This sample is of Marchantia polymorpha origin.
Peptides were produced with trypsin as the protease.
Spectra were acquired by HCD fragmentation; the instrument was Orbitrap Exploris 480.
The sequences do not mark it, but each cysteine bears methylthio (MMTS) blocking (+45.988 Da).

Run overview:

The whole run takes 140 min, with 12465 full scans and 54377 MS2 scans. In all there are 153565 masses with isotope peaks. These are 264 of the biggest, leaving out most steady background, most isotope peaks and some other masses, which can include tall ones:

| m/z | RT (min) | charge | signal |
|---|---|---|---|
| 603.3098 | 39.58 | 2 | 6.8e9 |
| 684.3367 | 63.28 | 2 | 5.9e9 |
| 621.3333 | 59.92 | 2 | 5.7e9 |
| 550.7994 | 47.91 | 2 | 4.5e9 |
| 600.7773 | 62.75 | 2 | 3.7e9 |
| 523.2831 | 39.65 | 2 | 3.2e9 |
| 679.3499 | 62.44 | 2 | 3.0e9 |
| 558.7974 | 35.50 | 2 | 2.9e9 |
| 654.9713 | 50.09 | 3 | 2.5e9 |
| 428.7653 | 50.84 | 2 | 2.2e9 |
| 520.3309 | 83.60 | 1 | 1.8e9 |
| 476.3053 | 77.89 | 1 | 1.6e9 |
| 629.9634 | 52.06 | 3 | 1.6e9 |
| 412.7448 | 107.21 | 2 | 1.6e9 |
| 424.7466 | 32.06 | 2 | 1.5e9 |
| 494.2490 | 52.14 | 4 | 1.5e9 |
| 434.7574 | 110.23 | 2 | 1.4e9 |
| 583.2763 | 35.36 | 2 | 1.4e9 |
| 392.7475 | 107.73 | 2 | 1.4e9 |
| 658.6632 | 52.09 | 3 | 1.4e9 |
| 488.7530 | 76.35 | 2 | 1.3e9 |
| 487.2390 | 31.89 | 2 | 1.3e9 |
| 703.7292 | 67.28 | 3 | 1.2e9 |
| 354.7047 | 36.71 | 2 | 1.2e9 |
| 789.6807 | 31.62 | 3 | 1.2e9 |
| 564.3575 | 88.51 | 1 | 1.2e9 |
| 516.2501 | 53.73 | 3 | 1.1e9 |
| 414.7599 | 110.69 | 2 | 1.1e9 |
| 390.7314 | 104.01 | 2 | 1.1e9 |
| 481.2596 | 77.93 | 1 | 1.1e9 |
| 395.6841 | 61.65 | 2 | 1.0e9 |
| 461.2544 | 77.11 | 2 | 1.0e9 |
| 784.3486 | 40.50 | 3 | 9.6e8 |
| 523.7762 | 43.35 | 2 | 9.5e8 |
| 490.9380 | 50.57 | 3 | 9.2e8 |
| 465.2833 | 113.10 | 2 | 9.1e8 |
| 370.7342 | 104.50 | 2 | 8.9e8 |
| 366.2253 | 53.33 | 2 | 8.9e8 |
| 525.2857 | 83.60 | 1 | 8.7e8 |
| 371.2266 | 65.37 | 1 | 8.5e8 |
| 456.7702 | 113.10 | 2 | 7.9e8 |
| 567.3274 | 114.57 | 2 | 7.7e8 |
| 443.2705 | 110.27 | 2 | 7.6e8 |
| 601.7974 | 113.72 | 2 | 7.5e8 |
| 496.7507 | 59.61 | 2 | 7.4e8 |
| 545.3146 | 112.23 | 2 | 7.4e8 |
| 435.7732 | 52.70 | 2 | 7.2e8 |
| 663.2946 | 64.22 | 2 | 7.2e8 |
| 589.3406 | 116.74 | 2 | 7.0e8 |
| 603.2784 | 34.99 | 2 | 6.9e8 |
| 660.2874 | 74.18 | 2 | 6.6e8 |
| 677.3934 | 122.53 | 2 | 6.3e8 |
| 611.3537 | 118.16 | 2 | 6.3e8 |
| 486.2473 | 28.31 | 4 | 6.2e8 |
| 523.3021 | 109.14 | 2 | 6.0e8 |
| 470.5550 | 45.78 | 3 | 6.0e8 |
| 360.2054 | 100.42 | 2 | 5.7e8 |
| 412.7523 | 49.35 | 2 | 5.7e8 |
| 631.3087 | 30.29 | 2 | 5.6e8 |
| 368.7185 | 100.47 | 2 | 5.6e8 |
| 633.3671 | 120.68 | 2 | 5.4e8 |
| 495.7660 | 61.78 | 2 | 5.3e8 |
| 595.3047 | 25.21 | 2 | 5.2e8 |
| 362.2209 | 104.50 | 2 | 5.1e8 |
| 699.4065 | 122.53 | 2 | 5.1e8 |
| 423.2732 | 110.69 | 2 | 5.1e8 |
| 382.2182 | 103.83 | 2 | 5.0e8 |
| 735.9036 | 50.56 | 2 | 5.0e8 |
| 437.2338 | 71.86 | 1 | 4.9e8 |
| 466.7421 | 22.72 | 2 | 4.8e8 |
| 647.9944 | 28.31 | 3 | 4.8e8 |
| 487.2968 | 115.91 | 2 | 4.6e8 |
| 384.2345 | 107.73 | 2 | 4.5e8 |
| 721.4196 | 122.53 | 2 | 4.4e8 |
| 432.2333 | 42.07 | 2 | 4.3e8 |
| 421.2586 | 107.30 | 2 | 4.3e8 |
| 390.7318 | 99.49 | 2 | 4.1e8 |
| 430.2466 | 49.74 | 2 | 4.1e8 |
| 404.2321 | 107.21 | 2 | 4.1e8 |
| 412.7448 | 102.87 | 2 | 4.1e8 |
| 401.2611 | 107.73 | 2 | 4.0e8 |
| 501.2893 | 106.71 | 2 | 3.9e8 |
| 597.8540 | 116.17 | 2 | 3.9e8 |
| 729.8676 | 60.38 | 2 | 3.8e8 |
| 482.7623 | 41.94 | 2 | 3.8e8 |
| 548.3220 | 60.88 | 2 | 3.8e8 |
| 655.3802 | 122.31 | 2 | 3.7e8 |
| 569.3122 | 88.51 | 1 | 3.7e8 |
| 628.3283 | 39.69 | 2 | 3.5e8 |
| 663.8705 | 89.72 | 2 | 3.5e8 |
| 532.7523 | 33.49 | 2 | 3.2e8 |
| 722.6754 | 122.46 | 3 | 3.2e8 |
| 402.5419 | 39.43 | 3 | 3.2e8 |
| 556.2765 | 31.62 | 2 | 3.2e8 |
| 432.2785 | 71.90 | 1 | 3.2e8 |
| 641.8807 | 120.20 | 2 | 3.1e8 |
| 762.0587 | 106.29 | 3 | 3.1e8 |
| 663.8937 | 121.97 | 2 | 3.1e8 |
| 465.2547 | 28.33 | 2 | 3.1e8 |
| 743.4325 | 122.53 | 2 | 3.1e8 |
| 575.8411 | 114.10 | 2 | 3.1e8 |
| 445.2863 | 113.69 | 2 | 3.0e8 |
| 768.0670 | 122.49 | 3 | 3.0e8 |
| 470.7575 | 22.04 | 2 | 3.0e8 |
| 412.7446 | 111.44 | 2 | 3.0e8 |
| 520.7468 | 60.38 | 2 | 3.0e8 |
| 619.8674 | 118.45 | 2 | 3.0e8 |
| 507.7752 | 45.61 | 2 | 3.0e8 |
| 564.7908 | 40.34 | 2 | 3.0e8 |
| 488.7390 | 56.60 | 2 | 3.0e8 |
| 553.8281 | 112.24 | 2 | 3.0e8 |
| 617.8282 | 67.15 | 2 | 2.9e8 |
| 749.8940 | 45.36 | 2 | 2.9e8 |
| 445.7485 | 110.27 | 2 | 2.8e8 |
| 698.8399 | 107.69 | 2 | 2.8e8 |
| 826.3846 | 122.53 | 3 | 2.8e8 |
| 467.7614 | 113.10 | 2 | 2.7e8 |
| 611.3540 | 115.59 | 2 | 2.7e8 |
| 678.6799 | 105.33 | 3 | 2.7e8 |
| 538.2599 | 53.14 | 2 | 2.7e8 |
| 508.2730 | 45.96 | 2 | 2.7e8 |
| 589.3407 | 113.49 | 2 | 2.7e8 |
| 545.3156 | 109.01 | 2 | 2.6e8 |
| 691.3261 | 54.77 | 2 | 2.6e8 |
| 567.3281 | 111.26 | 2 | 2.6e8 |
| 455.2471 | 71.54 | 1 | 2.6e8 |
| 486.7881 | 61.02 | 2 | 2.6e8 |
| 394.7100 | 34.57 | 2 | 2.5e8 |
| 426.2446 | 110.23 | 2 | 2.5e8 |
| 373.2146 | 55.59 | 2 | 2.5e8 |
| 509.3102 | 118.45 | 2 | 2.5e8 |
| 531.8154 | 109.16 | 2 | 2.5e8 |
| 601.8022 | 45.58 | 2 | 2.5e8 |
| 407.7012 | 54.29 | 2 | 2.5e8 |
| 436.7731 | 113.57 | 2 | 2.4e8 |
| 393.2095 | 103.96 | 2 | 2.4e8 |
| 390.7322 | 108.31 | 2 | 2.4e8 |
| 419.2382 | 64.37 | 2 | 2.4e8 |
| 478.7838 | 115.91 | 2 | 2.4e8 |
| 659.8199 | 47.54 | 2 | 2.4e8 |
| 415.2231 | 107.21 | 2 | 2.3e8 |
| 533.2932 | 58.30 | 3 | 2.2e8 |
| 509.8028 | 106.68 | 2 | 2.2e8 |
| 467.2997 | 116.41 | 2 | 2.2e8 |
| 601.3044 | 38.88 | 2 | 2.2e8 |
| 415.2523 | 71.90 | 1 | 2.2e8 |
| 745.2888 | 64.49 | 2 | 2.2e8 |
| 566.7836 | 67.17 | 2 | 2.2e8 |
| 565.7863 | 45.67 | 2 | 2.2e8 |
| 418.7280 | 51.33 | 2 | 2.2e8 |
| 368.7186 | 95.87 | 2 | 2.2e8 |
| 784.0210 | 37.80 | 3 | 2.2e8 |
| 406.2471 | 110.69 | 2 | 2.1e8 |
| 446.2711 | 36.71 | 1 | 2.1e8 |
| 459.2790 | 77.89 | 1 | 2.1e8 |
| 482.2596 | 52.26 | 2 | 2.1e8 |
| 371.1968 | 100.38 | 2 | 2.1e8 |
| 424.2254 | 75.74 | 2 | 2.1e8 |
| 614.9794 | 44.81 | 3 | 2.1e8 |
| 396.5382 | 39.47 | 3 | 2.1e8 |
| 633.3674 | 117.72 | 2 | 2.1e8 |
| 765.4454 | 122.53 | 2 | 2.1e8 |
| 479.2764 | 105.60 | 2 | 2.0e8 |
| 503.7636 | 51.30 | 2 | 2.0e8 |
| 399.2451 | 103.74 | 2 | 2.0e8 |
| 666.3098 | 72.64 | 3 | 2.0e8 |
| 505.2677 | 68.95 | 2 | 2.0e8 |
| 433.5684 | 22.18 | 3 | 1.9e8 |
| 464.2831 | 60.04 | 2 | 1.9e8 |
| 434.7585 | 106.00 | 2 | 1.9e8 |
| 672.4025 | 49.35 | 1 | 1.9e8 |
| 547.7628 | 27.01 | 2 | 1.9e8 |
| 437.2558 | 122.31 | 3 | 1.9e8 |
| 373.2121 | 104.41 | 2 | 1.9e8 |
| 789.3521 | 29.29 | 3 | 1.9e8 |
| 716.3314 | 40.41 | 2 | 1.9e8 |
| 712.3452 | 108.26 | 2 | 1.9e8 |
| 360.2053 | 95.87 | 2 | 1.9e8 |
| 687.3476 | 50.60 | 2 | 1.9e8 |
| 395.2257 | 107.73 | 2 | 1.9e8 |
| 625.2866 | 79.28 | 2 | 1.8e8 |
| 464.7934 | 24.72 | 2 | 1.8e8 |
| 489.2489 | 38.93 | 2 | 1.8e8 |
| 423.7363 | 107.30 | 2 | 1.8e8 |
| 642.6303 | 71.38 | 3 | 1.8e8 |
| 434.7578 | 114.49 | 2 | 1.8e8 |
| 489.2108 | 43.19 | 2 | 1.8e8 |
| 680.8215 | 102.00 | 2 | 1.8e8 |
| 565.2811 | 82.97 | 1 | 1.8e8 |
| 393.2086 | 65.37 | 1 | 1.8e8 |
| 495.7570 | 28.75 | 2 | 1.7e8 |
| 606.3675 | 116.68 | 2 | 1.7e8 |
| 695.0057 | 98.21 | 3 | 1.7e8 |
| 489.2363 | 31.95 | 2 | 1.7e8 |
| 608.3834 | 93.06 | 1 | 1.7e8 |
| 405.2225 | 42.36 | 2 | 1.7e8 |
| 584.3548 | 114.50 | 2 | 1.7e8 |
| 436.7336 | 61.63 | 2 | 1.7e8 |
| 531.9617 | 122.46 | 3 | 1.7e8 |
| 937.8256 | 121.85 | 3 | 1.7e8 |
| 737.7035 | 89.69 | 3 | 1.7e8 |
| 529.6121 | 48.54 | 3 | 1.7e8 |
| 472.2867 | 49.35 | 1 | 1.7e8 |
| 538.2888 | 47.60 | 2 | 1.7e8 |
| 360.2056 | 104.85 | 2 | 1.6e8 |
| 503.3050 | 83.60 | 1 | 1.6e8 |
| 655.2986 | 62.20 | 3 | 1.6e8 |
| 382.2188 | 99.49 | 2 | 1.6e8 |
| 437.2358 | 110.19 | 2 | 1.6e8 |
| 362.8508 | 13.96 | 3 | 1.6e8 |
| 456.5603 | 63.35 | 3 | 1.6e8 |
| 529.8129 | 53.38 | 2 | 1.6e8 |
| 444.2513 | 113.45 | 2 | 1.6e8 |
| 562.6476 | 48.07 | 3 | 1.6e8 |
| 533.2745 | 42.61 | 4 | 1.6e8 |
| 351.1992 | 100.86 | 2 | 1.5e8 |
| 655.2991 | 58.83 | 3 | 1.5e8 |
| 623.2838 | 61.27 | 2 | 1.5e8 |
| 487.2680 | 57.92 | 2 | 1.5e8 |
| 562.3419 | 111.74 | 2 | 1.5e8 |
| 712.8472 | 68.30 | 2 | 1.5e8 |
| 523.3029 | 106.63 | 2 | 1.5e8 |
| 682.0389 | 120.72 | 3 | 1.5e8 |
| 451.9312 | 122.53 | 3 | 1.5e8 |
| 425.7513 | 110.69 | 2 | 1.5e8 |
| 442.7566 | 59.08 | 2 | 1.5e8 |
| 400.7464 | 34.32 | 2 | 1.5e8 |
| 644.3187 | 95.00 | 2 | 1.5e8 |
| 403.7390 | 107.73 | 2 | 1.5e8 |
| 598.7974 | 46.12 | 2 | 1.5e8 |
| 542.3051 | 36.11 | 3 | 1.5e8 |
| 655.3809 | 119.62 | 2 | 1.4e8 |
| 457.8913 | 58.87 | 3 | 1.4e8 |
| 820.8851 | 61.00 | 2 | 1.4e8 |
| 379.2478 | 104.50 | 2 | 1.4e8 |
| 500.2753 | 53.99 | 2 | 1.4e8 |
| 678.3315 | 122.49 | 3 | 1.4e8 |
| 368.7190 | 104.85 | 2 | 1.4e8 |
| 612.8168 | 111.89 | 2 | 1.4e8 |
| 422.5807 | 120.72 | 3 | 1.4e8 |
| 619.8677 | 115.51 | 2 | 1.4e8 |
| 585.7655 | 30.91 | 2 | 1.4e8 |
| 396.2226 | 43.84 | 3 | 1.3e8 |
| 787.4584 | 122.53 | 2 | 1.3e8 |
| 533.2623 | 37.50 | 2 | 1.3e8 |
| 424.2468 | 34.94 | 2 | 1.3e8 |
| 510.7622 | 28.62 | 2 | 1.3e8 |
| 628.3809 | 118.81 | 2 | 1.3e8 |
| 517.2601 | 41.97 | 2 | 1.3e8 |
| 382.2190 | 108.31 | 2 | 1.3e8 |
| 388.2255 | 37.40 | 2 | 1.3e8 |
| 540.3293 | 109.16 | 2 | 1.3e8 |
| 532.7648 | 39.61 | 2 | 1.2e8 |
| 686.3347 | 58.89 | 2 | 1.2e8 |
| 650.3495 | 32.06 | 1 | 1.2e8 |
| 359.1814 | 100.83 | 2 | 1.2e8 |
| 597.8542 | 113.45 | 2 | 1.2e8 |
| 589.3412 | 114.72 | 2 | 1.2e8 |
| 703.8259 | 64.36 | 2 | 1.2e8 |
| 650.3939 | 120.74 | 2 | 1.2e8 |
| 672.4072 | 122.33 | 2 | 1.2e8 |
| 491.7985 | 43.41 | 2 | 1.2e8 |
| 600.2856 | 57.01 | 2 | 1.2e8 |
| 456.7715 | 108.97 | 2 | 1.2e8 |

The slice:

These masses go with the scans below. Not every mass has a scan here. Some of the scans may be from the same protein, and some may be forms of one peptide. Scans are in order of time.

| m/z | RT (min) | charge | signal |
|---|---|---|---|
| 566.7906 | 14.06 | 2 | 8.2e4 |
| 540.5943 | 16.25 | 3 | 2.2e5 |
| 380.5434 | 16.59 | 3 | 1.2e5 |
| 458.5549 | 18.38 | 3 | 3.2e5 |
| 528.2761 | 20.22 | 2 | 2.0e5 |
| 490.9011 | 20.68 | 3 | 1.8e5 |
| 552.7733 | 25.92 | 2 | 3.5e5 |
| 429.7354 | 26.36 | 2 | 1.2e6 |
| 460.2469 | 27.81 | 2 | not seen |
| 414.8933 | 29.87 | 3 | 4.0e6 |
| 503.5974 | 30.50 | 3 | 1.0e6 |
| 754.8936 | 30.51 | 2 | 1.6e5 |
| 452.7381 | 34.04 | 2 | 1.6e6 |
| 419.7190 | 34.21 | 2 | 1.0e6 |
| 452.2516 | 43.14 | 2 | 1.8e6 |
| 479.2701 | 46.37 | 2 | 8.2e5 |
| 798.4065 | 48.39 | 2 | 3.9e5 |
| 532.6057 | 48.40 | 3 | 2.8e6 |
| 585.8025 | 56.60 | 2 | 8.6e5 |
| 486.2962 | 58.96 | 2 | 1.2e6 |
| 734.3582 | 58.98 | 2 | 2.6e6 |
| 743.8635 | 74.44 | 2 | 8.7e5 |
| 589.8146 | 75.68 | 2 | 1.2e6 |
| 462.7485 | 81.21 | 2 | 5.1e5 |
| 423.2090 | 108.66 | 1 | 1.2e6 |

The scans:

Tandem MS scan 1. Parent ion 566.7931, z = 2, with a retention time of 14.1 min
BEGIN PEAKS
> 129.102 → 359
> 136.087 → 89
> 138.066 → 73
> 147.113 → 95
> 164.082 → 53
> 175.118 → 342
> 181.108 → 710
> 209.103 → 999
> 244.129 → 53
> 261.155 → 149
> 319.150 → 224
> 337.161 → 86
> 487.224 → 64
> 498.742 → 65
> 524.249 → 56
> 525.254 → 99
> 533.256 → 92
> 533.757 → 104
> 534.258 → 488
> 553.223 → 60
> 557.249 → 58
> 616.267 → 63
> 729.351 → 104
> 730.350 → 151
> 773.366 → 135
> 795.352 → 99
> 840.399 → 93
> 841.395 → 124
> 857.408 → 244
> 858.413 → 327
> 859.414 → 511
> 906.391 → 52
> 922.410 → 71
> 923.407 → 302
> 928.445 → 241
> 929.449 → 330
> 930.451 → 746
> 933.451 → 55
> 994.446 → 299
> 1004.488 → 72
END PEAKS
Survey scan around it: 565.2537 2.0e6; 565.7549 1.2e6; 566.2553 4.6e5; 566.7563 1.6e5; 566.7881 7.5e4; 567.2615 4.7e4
Annotation: 147.113 (y1), 261.155 (y2), 933.451 (y8), 1004.488 (y9), 773.366 (b7), 129.102 (y1-H2O), 244.129 (y2-NH3)
Peptide: KAESEEVVNK
Probability: 90%
Protein: ARID domain-containing protein (AXG93_1962s1690, A0A176WG42)

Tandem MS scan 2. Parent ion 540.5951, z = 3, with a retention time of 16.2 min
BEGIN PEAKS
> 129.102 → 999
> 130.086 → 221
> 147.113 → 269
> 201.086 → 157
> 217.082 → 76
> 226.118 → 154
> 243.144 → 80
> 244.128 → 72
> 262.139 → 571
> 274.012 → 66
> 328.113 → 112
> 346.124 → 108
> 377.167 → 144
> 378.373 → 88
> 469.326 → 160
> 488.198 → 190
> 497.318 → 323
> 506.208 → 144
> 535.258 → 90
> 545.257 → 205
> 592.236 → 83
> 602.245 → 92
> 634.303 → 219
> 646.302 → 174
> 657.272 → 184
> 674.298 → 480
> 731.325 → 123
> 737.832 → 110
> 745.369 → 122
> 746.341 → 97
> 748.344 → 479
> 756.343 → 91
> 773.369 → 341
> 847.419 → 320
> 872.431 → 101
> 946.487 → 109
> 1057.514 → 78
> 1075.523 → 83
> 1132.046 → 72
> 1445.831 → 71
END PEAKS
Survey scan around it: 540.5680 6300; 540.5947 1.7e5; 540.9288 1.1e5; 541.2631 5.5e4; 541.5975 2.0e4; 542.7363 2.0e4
Compared with scan 1, this peptide measures about 487.19 Da heavier. Recurring here: scan 1's b7 and y1. Moved by the same mass: scan 1's y2 to 748.344 (y6 here).
Annotation: 147.113 (y1), 262.139 (y2), 377.167 (y3), 506.208 (y4), 634.303 (y5), 748.344 (y6), 847.419 (y7), 946.487 (y8), 1075.523 (y9), 646.302 (y11^2), 746.341 (y13^2), 545.257 (b5), 674.298 (b6), 773.369 (b7), 872.431 (b8), 129.102 (y1-H2O), 130.086 (y1-NH3), 244.128 (y2-H2O), 488.198 (y4-H2O), 731.325 (y6-NH3), 1057.514 (y9-H2O), 737.832 (y13-NH3^2), 657.272 (b6-NH3), 756.343 (b7-NH3), 745.369 (a7), 201.086 (int AE), 217.082 (int ES), 243.144 (int NK), 328.113 (int ESE-H2O), 346.124 (int ESE)
Peptide: KAESEEVVNKEDDK
Probability: 99%
Protein: ARID domain-containing protein (AXG93_1962s1690, A0A176WG42)

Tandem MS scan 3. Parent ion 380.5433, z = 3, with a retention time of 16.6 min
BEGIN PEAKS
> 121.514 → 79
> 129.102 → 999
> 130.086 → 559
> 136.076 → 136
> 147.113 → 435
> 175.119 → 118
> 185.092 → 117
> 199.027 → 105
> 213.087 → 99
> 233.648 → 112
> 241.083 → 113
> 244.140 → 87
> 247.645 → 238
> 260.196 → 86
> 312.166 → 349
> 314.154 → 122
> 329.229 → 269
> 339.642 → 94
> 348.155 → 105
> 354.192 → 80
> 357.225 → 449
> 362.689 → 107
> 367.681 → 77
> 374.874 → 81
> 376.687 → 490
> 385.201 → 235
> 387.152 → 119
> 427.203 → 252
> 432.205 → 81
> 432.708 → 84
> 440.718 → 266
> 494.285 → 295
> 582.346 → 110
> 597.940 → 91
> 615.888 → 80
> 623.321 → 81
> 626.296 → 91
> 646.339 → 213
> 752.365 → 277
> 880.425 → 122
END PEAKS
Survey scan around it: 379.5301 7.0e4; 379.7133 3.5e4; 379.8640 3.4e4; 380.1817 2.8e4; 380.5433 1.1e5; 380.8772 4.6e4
Annotation: 147.113 (y1), 260.196 (y2), 646.339 (y5), 244.140 (b2), 357.225 (b3), 494.285 (b4), 247.645 (b4^2), 623.321 (b5), 312.166 (b5^2), 752.365 (b6), 376.687 (b6^2), 880.425 (b7), 440.718 (b7^2), 129.102 (y1-H2O), 130.086 (y1-NH3), 367.681 (b6-H2O^2), 432.205 (b7-NH3^2), 329.229 (a3), 387.152 (int EEQ), 432.708 (b7-NH3^2 13C)
Peptide: RSIHEEQLK
Probability: 99%
Protein: Uncharacterized protein (AXG93_4192s1020, A0A176VXP3)

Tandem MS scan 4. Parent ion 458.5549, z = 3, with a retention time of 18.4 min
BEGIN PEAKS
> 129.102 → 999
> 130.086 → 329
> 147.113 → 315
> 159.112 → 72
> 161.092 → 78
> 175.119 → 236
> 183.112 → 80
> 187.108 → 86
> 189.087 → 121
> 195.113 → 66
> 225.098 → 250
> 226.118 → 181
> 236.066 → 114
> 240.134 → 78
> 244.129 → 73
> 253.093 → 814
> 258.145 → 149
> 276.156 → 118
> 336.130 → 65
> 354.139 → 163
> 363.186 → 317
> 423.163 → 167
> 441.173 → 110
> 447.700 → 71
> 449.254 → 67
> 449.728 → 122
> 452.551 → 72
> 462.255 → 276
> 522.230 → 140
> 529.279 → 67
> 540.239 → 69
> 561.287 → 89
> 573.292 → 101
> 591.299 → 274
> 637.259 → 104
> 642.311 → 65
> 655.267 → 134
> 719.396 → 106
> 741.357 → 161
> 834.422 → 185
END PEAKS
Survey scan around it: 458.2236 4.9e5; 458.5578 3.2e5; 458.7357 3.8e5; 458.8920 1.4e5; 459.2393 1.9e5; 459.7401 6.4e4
Annotation: 147.113 (y1), 276.156 (y2), 363.186 (y3), 462.255 (y4), 591.299 (y5), 719.396 (y6), 834.422 (y7), 561.287 (y10^2), 253.093 (b2), 354.139 (b3), 441.173 (b4), 540.239 (b5), 655.267 (b6), 129.102 (y1-H2O), 130.086 (y1-NH3), 258.145 (y2-H2O), 573.292 (y5-H2O), 336.130 (b3-H2O), 423.163 (b4-H2O), 522.230 (b5-H2O), 637.259 (b6-H2O), 447.700 (b8-H2O^2), 225.098 (a2), 452.551 (precursor-H2O^3), 159.112 (int SV-CO), 161.092 (int TS-CO), 187.108 (int SV), 189.087 (int TS), 244.129 (int DK)
Peptide: DHTSVDKEVSEK
Probability: 99%
Protein: DUF4110 domain-containing protein (Mp_1g22040, A0AAF6ASZ0)

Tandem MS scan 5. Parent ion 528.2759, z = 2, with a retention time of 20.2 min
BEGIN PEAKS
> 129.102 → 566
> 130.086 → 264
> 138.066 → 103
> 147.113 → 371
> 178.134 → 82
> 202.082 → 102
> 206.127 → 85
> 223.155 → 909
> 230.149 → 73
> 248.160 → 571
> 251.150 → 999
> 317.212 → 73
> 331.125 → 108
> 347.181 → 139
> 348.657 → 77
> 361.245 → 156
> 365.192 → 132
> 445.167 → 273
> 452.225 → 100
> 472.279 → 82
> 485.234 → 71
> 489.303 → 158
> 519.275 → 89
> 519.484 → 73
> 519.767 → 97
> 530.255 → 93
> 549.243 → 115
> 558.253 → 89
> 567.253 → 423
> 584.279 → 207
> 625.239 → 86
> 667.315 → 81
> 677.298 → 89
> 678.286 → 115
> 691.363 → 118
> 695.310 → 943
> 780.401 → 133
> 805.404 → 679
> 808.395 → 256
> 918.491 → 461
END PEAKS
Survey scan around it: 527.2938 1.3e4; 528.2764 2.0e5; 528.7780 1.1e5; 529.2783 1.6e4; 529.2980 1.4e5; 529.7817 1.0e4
Annotation: 147.113 (y1), 248.160 (y2), 361.245 (y3), 489.303 (y4), 691.363 (y6), 805.404 (y7), 918.491 (y8), 251.150 (b2), 365.192 (b3), 452.225 (b4), 567.253 (b5), 695.310 (b6), 808.395 (b7), 129.102 (y1-H2O), 130.086 (y1-NH3), 230.149 (y2-H2O), 472.279 (y4-NH3), 347.181 (b3-H2O), 549.243 (b5-H2O), 677.298 (b6-H2O), 678.286 (b6-NH3), 223.155 (a2), 667.315 (a6), 780.401 (a7), 519.275 (precursor-H2O^2), 519.767 (precursor-NH3^2), 202.082 (int NS), 331.125 (int SDQ), 445.167 (int NSDQ)
Peptide: HLNSDQITK
Probability: 99%
Protein: AAA+ ATPase domain-containing protein (AXG93_131s1430, A0A176W1E8)

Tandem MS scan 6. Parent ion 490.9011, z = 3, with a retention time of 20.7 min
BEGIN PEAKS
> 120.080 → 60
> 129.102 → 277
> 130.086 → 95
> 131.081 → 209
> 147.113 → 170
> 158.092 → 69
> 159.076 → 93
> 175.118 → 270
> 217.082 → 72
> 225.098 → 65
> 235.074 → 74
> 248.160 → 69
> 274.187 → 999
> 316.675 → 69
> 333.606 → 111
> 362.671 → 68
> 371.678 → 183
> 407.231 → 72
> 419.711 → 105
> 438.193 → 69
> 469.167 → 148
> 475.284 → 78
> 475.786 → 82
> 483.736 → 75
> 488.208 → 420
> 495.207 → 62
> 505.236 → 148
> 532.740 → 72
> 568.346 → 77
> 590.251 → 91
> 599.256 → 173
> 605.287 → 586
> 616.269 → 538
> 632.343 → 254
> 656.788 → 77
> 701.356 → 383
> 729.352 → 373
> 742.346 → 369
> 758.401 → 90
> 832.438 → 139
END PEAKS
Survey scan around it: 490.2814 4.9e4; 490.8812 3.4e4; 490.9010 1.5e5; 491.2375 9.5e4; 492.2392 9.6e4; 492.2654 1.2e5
Annotation: 175.118 (y1), 274.187 (y2), 605.287 (y5), 742.346 (y6), 371.678 (y6^2), 488.208 (b4), 616.269 (b5), 729.352 (b6), 599.256 (b10^2), 158.092 (y1-NH3), 362.671 (y6-H2O^2), 483.736 (y8-NH3^2), 532.740 (b9-H2O^2), 590.251 (b10-H2O^2), 701.356 (a6), 217.082 (int SE), 225.098 (int HS), 469.167 (int HSED)
Peptide: RSEDQIHSEDVR
Probability: 99%
Protein: Uncharacterized protein (AXG93_4192s1020, A0A176VXP3)

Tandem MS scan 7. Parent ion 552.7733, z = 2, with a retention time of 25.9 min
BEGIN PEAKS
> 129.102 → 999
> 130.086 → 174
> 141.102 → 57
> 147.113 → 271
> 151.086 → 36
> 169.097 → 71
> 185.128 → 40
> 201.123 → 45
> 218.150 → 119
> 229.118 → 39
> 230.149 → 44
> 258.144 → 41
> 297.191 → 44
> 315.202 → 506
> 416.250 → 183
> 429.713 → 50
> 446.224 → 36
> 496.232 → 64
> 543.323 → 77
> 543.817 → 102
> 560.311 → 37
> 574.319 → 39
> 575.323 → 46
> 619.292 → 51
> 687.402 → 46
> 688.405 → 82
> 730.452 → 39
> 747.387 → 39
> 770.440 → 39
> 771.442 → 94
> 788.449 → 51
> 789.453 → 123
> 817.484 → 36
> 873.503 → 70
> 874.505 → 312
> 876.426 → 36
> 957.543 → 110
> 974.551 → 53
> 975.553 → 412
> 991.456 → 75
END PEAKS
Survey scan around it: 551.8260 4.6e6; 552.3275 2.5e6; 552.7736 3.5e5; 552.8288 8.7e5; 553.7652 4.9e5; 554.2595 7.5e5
Annotation: 147.113 (y1), 619.292 (y5), 747.387 (y6), 876.426 (y7), 991.456 (y8), 496.232 (y8^2), 229.118 (b2), 129.102 (y1-H2O), 130.086 (y1-NH3), 258.144 (y2-H2O), 429.713 (y7-H2O^2), 201.123 (a2)
Peptide: IDEKDVEEK
Probability: 99%
Protein: ARID domain-containing protein (AXG93_1962s1690, A0A176WG42)
Further peaks fit a co-eluting peptide: KTGSSLITPAK (2+, m/z 551.83): 218.150 (y2), 230.149 (b2), 315.202 (y3), 416.250 (y4), 574.319 (b6), 687.402 (b7), 788.449 (b8), 873.503 (y9), 974.551 (y10)

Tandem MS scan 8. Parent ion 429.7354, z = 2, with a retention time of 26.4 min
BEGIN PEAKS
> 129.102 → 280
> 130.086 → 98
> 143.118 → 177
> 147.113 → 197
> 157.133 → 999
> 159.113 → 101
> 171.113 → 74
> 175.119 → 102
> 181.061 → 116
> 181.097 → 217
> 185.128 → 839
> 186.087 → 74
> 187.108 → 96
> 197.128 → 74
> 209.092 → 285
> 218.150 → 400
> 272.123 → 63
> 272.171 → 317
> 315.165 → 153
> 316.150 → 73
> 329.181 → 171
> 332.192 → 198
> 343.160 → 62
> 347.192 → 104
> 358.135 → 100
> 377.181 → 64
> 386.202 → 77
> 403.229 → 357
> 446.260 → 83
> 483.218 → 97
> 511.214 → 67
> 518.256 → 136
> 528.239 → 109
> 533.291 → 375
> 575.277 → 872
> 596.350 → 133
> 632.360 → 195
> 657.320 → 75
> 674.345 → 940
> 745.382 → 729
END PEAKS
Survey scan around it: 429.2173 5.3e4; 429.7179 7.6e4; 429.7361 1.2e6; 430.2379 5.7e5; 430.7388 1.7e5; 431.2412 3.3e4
Annotation: 147.113 (y1), 218.150 (y2), 332.192 (y3), 403.229 (y4), 518.256 (y5), 575.277 (y6), 674.345 (y7), 745.382 (y8), 185.128 (b2), 129.102 (y1-H2O), 130.086 (y1-NH3), 315.165 (y3-NH3), 386.202 (y4-NH3), 657.320 (y7-NH3), 157.133 (a2), 143.118 (int AV-CO), 171.113 (int AV), 186.087 (int AN), 272.123 (int VGD), 343.160 (int AVGD), 358.135 (int GDAN)
Peptide: IAVGDANAK
Probability: 99%
Protein: C2 domain-containing protein (AXG93_1112s1290, A0A176WCK5)
Further peaks fit a co-eluting peptide: EPVSVEAK (2+, m/z 429.73): 347.192 (y3), 446.260 (y4), 533.291 (y5), 632.360 (y6)

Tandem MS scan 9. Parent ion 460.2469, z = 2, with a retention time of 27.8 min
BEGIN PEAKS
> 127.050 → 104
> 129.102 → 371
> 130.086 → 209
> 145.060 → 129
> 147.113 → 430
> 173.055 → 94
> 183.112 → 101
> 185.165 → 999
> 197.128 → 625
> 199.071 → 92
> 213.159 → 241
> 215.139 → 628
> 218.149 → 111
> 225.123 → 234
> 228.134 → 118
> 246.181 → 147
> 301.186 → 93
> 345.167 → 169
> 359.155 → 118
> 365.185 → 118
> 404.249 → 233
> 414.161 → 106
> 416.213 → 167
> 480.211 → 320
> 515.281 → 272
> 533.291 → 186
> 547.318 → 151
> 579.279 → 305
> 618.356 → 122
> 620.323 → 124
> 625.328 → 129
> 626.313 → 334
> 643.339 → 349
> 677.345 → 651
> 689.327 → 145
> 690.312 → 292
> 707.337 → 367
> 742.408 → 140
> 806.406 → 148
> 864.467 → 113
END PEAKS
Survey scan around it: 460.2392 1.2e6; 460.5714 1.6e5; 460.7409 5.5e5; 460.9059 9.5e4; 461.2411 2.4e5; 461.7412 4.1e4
Annotation: 147.113 (y1), 218.149 (y2), 365.185 (y3), 480.211 (y4), 579.279 (y5), 707.337 (y6), 806.406 (y7), 213.159 (b2), 129.102 (y1-H2O), 130.086 (y1-NH3), 301.186 (y3-CH4SO), 416.213 (y4-CH4SO), 515.281 (y5-CH4SO), 643.339 (y6-CH4SO), 689.327 (y6-H2O), 690.312 (y6-NH3), 345.167 (y6-H2O^2), 742.408 (y7-CH4SO), 185.165 (a2)
Peptide: IVQVDM(+15.99)AK
Probability: 99%
Protein: glutathione transferase (AXG93_412s1020, A0A176VP93)
Further peaks fit a co-eluting peptide: ELGSESAVK (2+, m/z 460.24): 246.181 (y2), 404.249 (y4), 533.291 (y5), 620.323 (y6), 677.345 (y7)

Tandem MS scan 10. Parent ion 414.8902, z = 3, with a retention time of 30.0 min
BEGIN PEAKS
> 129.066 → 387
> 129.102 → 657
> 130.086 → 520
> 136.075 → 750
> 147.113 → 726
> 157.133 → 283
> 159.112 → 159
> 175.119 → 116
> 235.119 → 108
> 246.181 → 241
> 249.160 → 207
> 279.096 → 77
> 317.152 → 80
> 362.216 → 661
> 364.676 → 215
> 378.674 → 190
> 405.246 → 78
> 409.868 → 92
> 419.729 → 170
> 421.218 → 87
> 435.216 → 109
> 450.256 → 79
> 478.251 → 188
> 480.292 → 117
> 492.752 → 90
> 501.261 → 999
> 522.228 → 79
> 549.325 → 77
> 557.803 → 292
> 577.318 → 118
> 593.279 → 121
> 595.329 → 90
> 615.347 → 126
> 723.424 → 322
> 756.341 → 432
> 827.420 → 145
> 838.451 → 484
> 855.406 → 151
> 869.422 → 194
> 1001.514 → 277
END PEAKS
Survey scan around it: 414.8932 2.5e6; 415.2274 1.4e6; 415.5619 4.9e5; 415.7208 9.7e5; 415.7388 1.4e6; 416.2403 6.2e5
Annotation: 147.113 (y1), 246.181 (y2), 480.292 (y4), 723.424 (y6), 362.216 (y6^2), 838.451 (y7), 419.729 (y7^2), 1001.514 (y8), 501.261 (y8^2), 557.803 (y9^2), 129.066 (b2), 129.102 (y1-H2O), 130.086 (y1-NH3), 492.752 (y8-NH3^2), 235.119 (int PH), 279.096 (int YD), 478.251 (int SRPH), 522.228 (int YDSR), 136.075 (Y immonium)
Peptide: GAIYDSRPHVK
Probability: 99%
Protein: glutathione transferase (AXG93_412s1020, A0A176VP93)

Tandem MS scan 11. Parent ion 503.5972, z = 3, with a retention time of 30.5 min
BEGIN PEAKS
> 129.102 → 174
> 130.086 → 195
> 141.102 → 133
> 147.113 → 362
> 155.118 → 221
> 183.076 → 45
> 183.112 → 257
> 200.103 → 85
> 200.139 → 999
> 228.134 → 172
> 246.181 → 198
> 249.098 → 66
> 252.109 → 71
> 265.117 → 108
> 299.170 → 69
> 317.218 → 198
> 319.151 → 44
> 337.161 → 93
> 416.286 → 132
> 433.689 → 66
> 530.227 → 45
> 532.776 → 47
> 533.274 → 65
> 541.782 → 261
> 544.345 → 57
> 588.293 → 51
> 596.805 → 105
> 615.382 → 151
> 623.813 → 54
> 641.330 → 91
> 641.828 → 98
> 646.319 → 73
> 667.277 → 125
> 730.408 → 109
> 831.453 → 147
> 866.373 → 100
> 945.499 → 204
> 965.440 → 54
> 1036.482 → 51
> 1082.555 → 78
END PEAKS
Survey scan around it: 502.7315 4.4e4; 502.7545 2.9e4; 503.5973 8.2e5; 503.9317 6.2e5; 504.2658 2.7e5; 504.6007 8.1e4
Annotation: 147.113 (y1), 246.181 (y2), 317.218 (y3), 416.286 (y4), 544.345 (y5), 615.382 (y6), 730.408 (y7), 831.453 (y8), 945.499 (y9), 1082.555 (y10), 541.782 (y10^2), 641.330 (y12^2), 228.134 (b2), 299.170 (b3), 965.440 (b9), 129.102 (y1-H2O), 130.086 (y1-NH3), 532.776 (y10-H2O^2), 533.274 (y10-NH3^2), 596.805 (y11-H2O^2), 200.139 (a2), 200.103 (int AQ), 252.109 (int HN), 337.161 (int AQH), 641.828 (y12^2 13C)
Peptide: NLAQHNTDAQVAVK
Probability: 99%
Protein: Uncharacterized protein (AXG93_4192s1020, A0A176VXP3)

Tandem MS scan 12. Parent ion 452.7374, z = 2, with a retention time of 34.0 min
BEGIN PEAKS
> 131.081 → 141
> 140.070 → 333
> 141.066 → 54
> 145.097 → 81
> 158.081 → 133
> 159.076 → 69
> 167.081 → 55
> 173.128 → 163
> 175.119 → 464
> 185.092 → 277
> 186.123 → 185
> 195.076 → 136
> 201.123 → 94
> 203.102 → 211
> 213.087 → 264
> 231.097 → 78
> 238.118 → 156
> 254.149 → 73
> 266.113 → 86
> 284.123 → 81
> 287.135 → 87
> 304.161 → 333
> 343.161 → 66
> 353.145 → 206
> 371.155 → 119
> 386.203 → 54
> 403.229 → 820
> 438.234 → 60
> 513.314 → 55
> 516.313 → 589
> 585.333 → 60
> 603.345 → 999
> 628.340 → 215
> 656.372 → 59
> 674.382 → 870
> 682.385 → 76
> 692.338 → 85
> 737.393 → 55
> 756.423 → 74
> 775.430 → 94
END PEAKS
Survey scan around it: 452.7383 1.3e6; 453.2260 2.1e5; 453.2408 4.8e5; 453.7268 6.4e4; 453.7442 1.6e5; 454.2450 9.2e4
Annotation: 175.119 (y1), 304.161 (y2), 403.229 (y3), 516.313 (y4), 603.345 (y5), 674.382 (y6), 775.430 (y7), 231.097 (b2), 287.135 (y2-NH3), 386.203 (y3-NH3), 585.333 (y5-H2O), 656.372 (y6-H2O), 213.087 (b2-H2O), 284.123 (b3-H2O), 371.155 (b4-H2O), 203.102 (a2), 131.081 (int AS-CO), 141.066 (int AS-H2O), 159.076 (int AS), 173.128 (int SL-CO), 201.123 (int SL)
Peptide: ETASLVER
Probability: 99%
Protein: ARID domain-containing protein (AXG93_1962s1690, A0A176WG42)

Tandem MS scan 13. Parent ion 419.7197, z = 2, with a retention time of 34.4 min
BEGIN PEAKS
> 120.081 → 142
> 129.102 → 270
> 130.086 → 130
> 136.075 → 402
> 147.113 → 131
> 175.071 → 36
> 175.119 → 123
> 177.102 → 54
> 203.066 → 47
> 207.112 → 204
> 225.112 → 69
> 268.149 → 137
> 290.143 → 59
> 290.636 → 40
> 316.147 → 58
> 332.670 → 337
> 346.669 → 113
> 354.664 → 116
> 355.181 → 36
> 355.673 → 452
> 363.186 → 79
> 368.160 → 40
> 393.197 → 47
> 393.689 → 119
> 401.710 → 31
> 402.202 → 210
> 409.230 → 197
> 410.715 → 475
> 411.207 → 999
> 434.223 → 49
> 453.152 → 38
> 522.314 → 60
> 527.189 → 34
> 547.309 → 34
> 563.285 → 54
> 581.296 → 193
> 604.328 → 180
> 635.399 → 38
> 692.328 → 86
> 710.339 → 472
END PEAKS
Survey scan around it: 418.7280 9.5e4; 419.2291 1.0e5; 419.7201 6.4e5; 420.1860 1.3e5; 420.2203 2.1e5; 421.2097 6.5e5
Annotation: 147.113 (y1), 363.186 (y3), 434.223 (y4), 547.309 (y5), 604.328 (y6), 563.285 (b6), 692.328 (b7), 129.102 (y1-H2O), 130.086 (y1-NH3), 207.112 (a2), 410.715 (precursor-H2O^2), 411.207 (precursor-NH3^2), 136.075 (Y immonium)
Peptide: AYGLASEK
Probability: 95%
Protein: Coiled-coil domain-containing protein R3HCC1L (Mp_5g05260, A0AAF6BF59)

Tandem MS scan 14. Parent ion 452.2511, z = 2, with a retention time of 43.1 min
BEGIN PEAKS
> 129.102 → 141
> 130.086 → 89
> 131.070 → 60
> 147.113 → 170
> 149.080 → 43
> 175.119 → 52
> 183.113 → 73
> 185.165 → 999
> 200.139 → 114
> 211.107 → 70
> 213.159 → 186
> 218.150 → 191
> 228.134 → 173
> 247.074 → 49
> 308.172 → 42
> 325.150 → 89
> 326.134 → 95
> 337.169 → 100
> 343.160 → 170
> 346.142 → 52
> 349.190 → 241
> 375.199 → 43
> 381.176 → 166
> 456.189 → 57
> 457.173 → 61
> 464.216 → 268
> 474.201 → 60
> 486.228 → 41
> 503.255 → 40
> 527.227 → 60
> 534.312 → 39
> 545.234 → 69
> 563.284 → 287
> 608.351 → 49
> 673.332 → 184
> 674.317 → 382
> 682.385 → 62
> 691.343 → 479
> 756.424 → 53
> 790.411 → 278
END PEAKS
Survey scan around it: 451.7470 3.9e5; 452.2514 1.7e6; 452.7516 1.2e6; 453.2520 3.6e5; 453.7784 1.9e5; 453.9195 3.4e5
Relative to scan 9, this peptide measures about 15.99 Da lighter. Recurring here: scan 9's b2, y1 and y2. Shifted by that mass: scan 9's y3 to 349.190, y4 to 464.216, y5 to 563.284, y6 to 691.343, y7 to 790.411.
Annotation: 147.113 (y1), 218.150 (y2), 349.190 (y3), 464.216 (y4), 563.284 (y5), 691.343 (y6), 790.411 (y7), 213.159 (b2), 129.102 (y1-H2O), 130.086 (y1-NH3), 200.139 (y2-H2O), 673.332 (y6-H2O), 674.317 (y6-NH3), 337.169 (y6-H2O^2), 185.165 (a2), 228.134 (int VQ), 247.074 (int DM), 343.160 (int QVD), 346.142 (int VDM), 474.201 (int QVDM)
Peptide: IVQVDMAK
Probability: 99%
Protein: glutathione transferase (AXG93_412s1020, A0A176VP93)

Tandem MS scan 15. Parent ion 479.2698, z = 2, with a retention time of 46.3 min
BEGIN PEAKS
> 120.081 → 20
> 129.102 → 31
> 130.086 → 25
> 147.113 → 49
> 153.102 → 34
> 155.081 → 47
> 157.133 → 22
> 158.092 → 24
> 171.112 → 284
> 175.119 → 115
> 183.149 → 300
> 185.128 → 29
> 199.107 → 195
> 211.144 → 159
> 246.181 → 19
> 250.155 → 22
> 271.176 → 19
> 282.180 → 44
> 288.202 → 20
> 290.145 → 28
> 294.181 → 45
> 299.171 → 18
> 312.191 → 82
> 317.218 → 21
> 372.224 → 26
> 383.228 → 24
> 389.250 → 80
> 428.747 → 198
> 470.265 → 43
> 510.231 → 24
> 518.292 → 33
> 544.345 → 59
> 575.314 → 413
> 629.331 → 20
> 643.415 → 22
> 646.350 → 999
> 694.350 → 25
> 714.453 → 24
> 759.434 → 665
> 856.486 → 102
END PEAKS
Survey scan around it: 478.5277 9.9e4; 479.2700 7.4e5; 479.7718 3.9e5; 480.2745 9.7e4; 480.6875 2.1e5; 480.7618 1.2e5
Annotation: 175.119 (y1), 288.202 (y2), 389.250 (y3), 518.292 (y4), 575.314 (y5), 646.350 (y6), 759.434 (y7), 856.486 (y8), 428.747 (y8^2), 199.107 (b2), 312.191 (b3), 383.228 (b4), 158.092 (y1-NH3), 271.176 (y2-NH3), 372.224 (y3-NH3), 294.181 (b3-H2O), 171.112 (a2), 470.265 (precursor-H2O^2), 157.133 (int LA-CO), 183.149 (int PL-CO), 185.128 (int LA), 211.144 (int PL), 282.180 (int PLA)
Peptide: TPLAGETLR
Probability: 99%
Protein: DUF4110 domain-containing protein (Mp_1g22040, A0AAF6ASZ0)

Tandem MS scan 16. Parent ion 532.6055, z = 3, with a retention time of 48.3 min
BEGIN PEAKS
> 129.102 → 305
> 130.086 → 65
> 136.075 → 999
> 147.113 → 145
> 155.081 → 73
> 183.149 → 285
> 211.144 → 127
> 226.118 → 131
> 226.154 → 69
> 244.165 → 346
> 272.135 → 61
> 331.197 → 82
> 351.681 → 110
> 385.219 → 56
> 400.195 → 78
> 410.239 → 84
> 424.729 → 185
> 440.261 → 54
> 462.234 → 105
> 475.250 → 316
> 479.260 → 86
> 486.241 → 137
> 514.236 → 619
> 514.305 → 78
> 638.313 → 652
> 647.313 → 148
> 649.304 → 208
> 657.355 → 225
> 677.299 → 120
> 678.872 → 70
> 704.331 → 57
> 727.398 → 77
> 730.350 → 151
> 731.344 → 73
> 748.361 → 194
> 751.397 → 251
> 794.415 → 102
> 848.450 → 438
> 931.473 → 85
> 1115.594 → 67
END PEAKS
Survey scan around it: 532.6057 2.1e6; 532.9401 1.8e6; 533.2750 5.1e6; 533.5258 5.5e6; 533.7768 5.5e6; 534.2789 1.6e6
Annotation: 147.113 (y1), 244.165 (y2), 331.197 (y3), 475.250 (y5), 638.313 (y6), 751.397 (y7), 848.450 (y8), 424.729 (y8^2), 462.234 (b4), 647.313 (b6), 748.361 (b7), 129.102 (y1-H2O), 130.086 (y1-NH3), 226.154 (y2-H2O), 730.350 (b7-H2O), 183.149 (int PL-CO), 211.144 (int PL), 136.075 (Y immonium)
Peptide: KFADQGTPLYGSSPK
Probability: 99%
Protein: glutathione transferase (AXG93_412s1020, A0A176VP93)
Further peaks fit a co-eluting peptide: RDQNYPGAIAIHHPNVAEK (4+, m/z 533.28): 272.135 (b2), 400.195 (b3), 514.236 (b4), 657.355 (y6), 677.299 (b5), 794.415 (y7), 931.473 (y8), 1115.594 (y10)

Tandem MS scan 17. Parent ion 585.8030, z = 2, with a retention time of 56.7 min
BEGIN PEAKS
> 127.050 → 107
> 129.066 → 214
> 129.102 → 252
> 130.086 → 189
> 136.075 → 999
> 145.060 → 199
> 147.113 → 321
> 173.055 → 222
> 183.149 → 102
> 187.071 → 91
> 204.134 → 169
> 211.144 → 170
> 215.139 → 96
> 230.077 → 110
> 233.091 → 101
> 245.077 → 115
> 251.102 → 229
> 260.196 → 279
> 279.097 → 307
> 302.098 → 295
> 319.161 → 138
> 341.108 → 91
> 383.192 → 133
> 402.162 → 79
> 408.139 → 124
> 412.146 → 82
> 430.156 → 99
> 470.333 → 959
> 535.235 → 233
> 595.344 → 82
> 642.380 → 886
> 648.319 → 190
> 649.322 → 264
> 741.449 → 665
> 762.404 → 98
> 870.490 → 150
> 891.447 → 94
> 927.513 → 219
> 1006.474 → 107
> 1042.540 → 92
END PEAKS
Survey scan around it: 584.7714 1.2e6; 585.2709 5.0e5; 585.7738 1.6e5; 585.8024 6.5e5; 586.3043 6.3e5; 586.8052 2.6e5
Annotation: 147.113 (y1), 260.196 (y2), 470.333 (y4), 642.380 (y6), 741.449 (y7), 870.490 (y8), 927.513 (y9), 1042.540 (y10), 129.066 (b2), 430.156 (b5), 129.102 (y1-H2O), 130.086 (y1-NH3), 412.146 (b5-H2O), 1006.474 (b11-H2O), 402.162 (a5), 145.060 (int GN(+0.98)-CO), 173.055 (int GN(+0.98)), 183.149 (int PI-CO), 187.071 (int GE), 211.144 (int PI), 230.077 (int GN(+0.98)G), 302.098 (int N(+0.98)GE), 383.192 (int GDPI)
Peptide: AGN(+0.98)GEVGDPIIK
Probability: 99%
Protein: ARID domain-containing protein (AXG93_1962s1690, A0A176WG42)

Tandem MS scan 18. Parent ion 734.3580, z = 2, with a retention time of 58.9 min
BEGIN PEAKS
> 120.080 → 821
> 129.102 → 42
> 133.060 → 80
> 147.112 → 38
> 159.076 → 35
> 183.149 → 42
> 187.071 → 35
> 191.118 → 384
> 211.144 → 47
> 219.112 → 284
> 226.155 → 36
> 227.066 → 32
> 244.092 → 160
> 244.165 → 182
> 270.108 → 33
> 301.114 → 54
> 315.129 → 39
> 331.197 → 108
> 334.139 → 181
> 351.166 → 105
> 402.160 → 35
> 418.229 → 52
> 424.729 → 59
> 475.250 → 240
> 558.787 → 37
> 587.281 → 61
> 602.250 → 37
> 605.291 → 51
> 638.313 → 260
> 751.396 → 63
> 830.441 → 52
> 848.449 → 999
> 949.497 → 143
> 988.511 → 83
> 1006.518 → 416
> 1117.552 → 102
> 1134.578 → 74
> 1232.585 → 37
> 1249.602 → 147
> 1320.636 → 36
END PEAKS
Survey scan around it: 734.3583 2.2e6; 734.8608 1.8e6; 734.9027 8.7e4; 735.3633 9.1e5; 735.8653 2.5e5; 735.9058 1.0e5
Relative to scan 16, the neutral mass is about 128.09 Da lighter. Recurring here: scan 16's y1, y2, y3, y5, y6, y7, y8 and y8^2. Shifted by that mass: that scan's b4 to 334.139 (b3 here).
Annotation: 147.112 (y1), 244.165 (y2), 331.197 (y3), 418.229 (y4), 475.250 (y5), 638.313 (y6), 751.396 (y7), 848.449 (y8), 424.729 (y8^2), 949.497 (y9), 1006.518 (y10), 1134.578 (y11), 1249.602 (y12), 1320.636 (y13), 219.112 (b2), 334.139 (b3), 129.102 (y1-H2O), 226.155 (y2-H2O), 830.441 (y8-H2O), 988.511 (y10-H2O), 1117.552 (y11-NH3), 558.787 (y11-H2O^2), 1232.585 (y12-NH3), 602.250 (b6-H2O), 191.118 (a2), 159.076 (int GT), 183.149 (int PL-CO), 187.071 (int AD), 211.144 (int PL), 244.092 (int DQ), 301.114 (int DQG), 315.129 (int ADQ), 402.160 (int DQGT), 605.291 (int PLYGSS), 120.080 (F immonium)
Peptide: FADQGTPLYGSSPK
Probability: 99%
Protein: glutathione transferase (AXG93_412s1020, A0A176VP93)

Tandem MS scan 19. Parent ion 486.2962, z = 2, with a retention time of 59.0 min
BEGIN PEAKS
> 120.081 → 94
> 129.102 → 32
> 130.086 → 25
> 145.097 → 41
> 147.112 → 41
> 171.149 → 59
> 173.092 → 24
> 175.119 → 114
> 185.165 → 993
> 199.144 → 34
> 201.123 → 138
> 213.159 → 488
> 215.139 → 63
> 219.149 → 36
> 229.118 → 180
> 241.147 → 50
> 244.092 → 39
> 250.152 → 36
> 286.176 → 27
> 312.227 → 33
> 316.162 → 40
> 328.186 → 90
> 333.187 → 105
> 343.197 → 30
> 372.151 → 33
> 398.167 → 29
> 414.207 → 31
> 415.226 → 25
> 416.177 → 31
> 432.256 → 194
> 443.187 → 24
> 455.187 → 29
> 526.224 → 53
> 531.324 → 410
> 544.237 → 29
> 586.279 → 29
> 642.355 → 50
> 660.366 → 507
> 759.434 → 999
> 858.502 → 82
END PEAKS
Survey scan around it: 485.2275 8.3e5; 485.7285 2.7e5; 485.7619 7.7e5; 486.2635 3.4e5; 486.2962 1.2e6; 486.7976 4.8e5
Annotation: 175.119 (y1), 333.187 (y3), 432.256 (y4), 531.324 (y5), 660.366 (y6), 759.434 (y7), 858.502 (y8), 213.159 (b2), 312.227 (b3), 316.162 (y3-NH3), 415.226 (y4-NH3), 642.355 (y6-H2O), 185.165 (a2), 171.149 (int VV-CO), 199.144 (int VV), 201.123 (int VE-CO), 229.118 (int VE), 286.176 (int VVS), 328.186 (int VVE)
Peptide: LVVEVVSAR
Probability: 99%
Protein: C2 domain-containing protein (AXG93_1112s1290, A0A176WCK5)

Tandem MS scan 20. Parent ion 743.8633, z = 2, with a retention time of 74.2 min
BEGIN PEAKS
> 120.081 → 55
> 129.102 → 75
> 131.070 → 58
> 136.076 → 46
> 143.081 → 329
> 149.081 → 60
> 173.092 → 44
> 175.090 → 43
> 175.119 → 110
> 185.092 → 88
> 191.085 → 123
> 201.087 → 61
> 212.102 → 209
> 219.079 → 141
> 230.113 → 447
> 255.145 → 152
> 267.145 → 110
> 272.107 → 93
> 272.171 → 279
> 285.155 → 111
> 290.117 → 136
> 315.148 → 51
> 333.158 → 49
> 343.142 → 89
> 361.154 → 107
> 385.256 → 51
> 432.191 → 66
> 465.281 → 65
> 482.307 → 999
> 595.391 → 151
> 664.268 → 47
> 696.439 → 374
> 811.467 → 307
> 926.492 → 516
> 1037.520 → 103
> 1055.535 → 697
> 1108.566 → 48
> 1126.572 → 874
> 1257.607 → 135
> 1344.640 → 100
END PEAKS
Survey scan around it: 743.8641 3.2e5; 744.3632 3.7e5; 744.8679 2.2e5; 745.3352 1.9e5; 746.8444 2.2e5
Annotation: 175.119 (y1), 272.171 (y2), 385.256 (y3), 482.307 (y4), 595.391 (y5), 696.439 (y6), 811.467 (y7), 926.492 (y8), 1055.535 (y9), 1126.572 (y10), 1257.607 (y11), 1344.640 (y12), 143.081 (b2), 230.113 (b3), 361.154 (b4), 432.191 (b5), 255.145 (y2-NH3), 465.281 (y4-NH3), 1037.520 (y9-H2O), 1108.566 (y10-H2O), 212.102 (b3-H2O), 343.142 (b4-H2O), 333.158 (a4), 173.092 (int AE-CO), 191.085 (int SM-CO), 201.087 (int AE), 219.079 (int SM), 272.107 (int ASM-H2O), 290.117 (int ASM)
Peptide: AASMAEDDTIPLPR
Probability: 99%
Protein: Uncharacterized protein (AXG93_793s1010, A0A176W265)

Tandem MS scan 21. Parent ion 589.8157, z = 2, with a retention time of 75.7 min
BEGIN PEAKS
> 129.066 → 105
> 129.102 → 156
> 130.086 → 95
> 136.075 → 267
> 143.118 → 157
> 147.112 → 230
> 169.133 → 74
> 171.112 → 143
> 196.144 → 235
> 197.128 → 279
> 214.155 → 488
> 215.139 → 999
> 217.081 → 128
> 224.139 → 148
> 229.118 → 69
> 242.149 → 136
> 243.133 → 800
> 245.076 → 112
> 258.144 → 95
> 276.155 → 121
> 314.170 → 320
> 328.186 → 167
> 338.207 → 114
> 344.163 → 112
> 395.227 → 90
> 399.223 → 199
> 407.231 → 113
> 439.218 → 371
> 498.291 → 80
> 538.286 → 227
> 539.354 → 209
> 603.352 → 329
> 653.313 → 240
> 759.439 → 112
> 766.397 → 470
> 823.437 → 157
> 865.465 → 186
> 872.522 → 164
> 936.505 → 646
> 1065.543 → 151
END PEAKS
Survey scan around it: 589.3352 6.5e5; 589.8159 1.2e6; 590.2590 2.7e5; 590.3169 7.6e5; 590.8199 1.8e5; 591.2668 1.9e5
Annotation: 147.112 (y1), 276.155 (y2), 439.218 (y3), 538.286 (y4), 653.313 (y5), 766.397 (y6), 865.465 (y7), 936.505 (y8), 1065.543 (y9), 243.133 (b2), 314.170 (b3), 129.102 (y1-H2O), 130.086 (y1-NH3), 258.144 (y2-H2O), 395.227 (b4-H2O), 215.139 (a2), 143.118 (int AV-CO), 171.112 (int AV), 229.118 (int LD), 328.186 (int VLD), 399.223 (int AVLD), 136.075 (Y immonium)
Peptide: LEAVLDVYEK
Probability: 99%
Protein: glutathione transferase (AXG93_412s1020, A0A176VP93)

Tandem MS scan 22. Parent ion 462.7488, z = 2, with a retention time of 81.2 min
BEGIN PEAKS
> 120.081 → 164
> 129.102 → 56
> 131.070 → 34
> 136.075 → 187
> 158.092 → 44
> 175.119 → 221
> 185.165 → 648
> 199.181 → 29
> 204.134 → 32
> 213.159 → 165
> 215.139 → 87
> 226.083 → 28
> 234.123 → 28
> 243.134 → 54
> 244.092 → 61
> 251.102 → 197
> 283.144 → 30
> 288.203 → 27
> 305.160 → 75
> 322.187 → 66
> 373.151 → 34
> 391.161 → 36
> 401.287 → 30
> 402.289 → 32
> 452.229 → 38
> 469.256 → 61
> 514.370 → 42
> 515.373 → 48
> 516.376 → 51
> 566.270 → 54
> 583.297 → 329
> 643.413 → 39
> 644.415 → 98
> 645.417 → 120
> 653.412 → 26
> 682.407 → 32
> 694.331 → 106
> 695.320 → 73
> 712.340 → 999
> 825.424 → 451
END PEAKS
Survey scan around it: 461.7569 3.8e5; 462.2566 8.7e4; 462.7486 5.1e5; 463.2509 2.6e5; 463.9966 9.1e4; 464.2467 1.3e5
Annotation: 175.119 (y1), 322.187 (y2), 469.256 (y3), 583.297 (y4), 712.340 (y5), 825.424 (y6), 213.159 (b2), 158.092 (y1-NH3), 305.160 (y2-NH3), 452.229 (y3-NH3), 566.270 (y4-NH3), 694.331 (y5-H2O), 695.320 (y5-NH3), 185.165 (a2), 215.139 (int LE-CO), 226.083 (int EN-H2O), 243.134 (int LE), 244.092 (int EN), 373.151 (int ENF-H2O), 391.161 (int ENF), 120.081 (F immonium)
Peptide: VLENFFR
Probability: 99%
Protein: ARID domain-containing protein (AXG93_1962s1690, A0A176WG42)

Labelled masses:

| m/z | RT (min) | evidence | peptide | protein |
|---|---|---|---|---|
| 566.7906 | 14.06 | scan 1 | KAESEEVVNK | ARID domain-containing protein (A0A176WG42) |
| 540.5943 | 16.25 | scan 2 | KAESEEVVNKEDDK | ARID domain-containing protein (A0A176WG42) |
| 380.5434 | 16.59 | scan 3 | RSIHEEQLK | Uncharacterized protein (A0A176VXP3) |
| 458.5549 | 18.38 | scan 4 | DHTSVDKEVSEK | DUF4110 domain-containing protein (A0AAF6ASZ0) |
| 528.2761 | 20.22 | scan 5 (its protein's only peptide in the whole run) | HLNSDQITK | AAA+ ATPase domain-containing protein (A0A176W1E8) (rests on one peptide) |
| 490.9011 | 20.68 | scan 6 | RSEDQIHSEDVR | Uncharacterized protein (A0A176VXP3) |
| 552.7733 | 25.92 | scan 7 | IDEKDVEEK | ARID domain-containing protein (A0A176WG42) |
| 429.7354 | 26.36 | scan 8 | IAVGDANAK | C2 domain-containing protein (A0A176WCK5) |
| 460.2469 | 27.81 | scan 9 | IVQVDM(+15.99)AK | glutathione transferase (A0A176VP93) |
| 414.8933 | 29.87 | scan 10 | GAIYDSRPHVK | glutathione transferase (A0A176VP93) |
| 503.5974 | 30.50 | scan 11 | NLAQHNTDAQVAVK | Uncharacterized protein (A0A176VXP3) |
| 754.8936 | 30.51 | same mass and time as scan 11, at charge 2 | NLAQHNTDAQVAVK | Uncharacterized protein (A0A176VXP3) |
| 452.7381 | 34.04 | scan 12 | ETASLVER | ARID domain-containing protein (A0A176WG42) |
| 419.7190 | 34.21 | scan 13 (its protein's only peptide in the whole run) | AYGLASEK | Coiled-coil domain-containing protein R3HCC1L (A0AAF6BF59) (rests on one peptide) |
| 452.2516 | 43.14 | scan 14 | IVQVDMAK | glutathione transferase (A0A176VP93) |
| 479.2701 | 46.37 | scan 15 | TPLAGETLR | DUF4110 domain-containing protein (A0AAF6ASZ0) |
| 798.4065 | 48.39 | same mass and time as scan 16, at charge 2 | KFADQGTPLYGSSPK | glutathione transferase (A0A176VP93) |
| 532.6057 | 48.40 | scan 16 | KFADQGTPLYGSSPK | glutathione transferase (A0A176VP93) |
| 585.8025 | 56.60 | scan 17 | AGN(+0.98)GEVGDPIIK | ARID domain-containing protein (A0A176WG42) |
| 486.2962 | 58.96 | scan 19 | LVVEVVSAR | C2 domain-containing protein (A0A176WCK5) |
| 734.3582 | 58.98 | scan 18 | FADQGTPLYGSSPK | glutathione transferase (A0A176VP93) |
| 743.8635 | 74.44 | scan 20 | AASMAEDDTIPLPR | Uncharacterized protein (A0A176W265) |
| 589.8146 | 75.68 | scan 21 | LEAVLDVYEK | glutathione transferase (A0A176VP93) |
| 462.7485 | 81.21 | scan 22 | VLENFFR | ARID domain-containing protein (A0A176WG42) |
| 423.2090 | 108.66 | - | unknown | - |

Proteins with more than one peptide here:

- Scans 1, 2, 7, 12, 17 and 22: 6 peptides of ARID domain-containing protein (AXG93_1962s1690, A0A176WG42). These scans cover residues 66-79, 86-94, 208-214, 356-367 and 407-414 of its 849 residues.
- Scans 3, 6 and 11: 3 peptides of Uncharacterized protein (AXG93_4192s1020, A0A176VXP3). These scans cover residues 284-292, 415-428 and 541-552 of its 776 residues.
- Scans 4 and 15: 2 peptides of DUF4110 domain-containing protein (Mp_1g22040, A0AAF6ASZ0). These scans cover residues 257-268 and 563-571 of its 652 residues.
- Scans 8 and 19: 2 peptides of C2 domain-containing protein (AXG93_1112s1290, A0A176WCK5). These scans cover residues 8-16 and 234-242 of its 1123 residues.
- Scans 9, 10, 14, 16, 18 and 21: 5 peptides of glutathione transferase (AXG93_412s1020, A0A176VP93). These scans cover residues 31-38, 78-92, 141-150 and 184-194 of its 217 residues.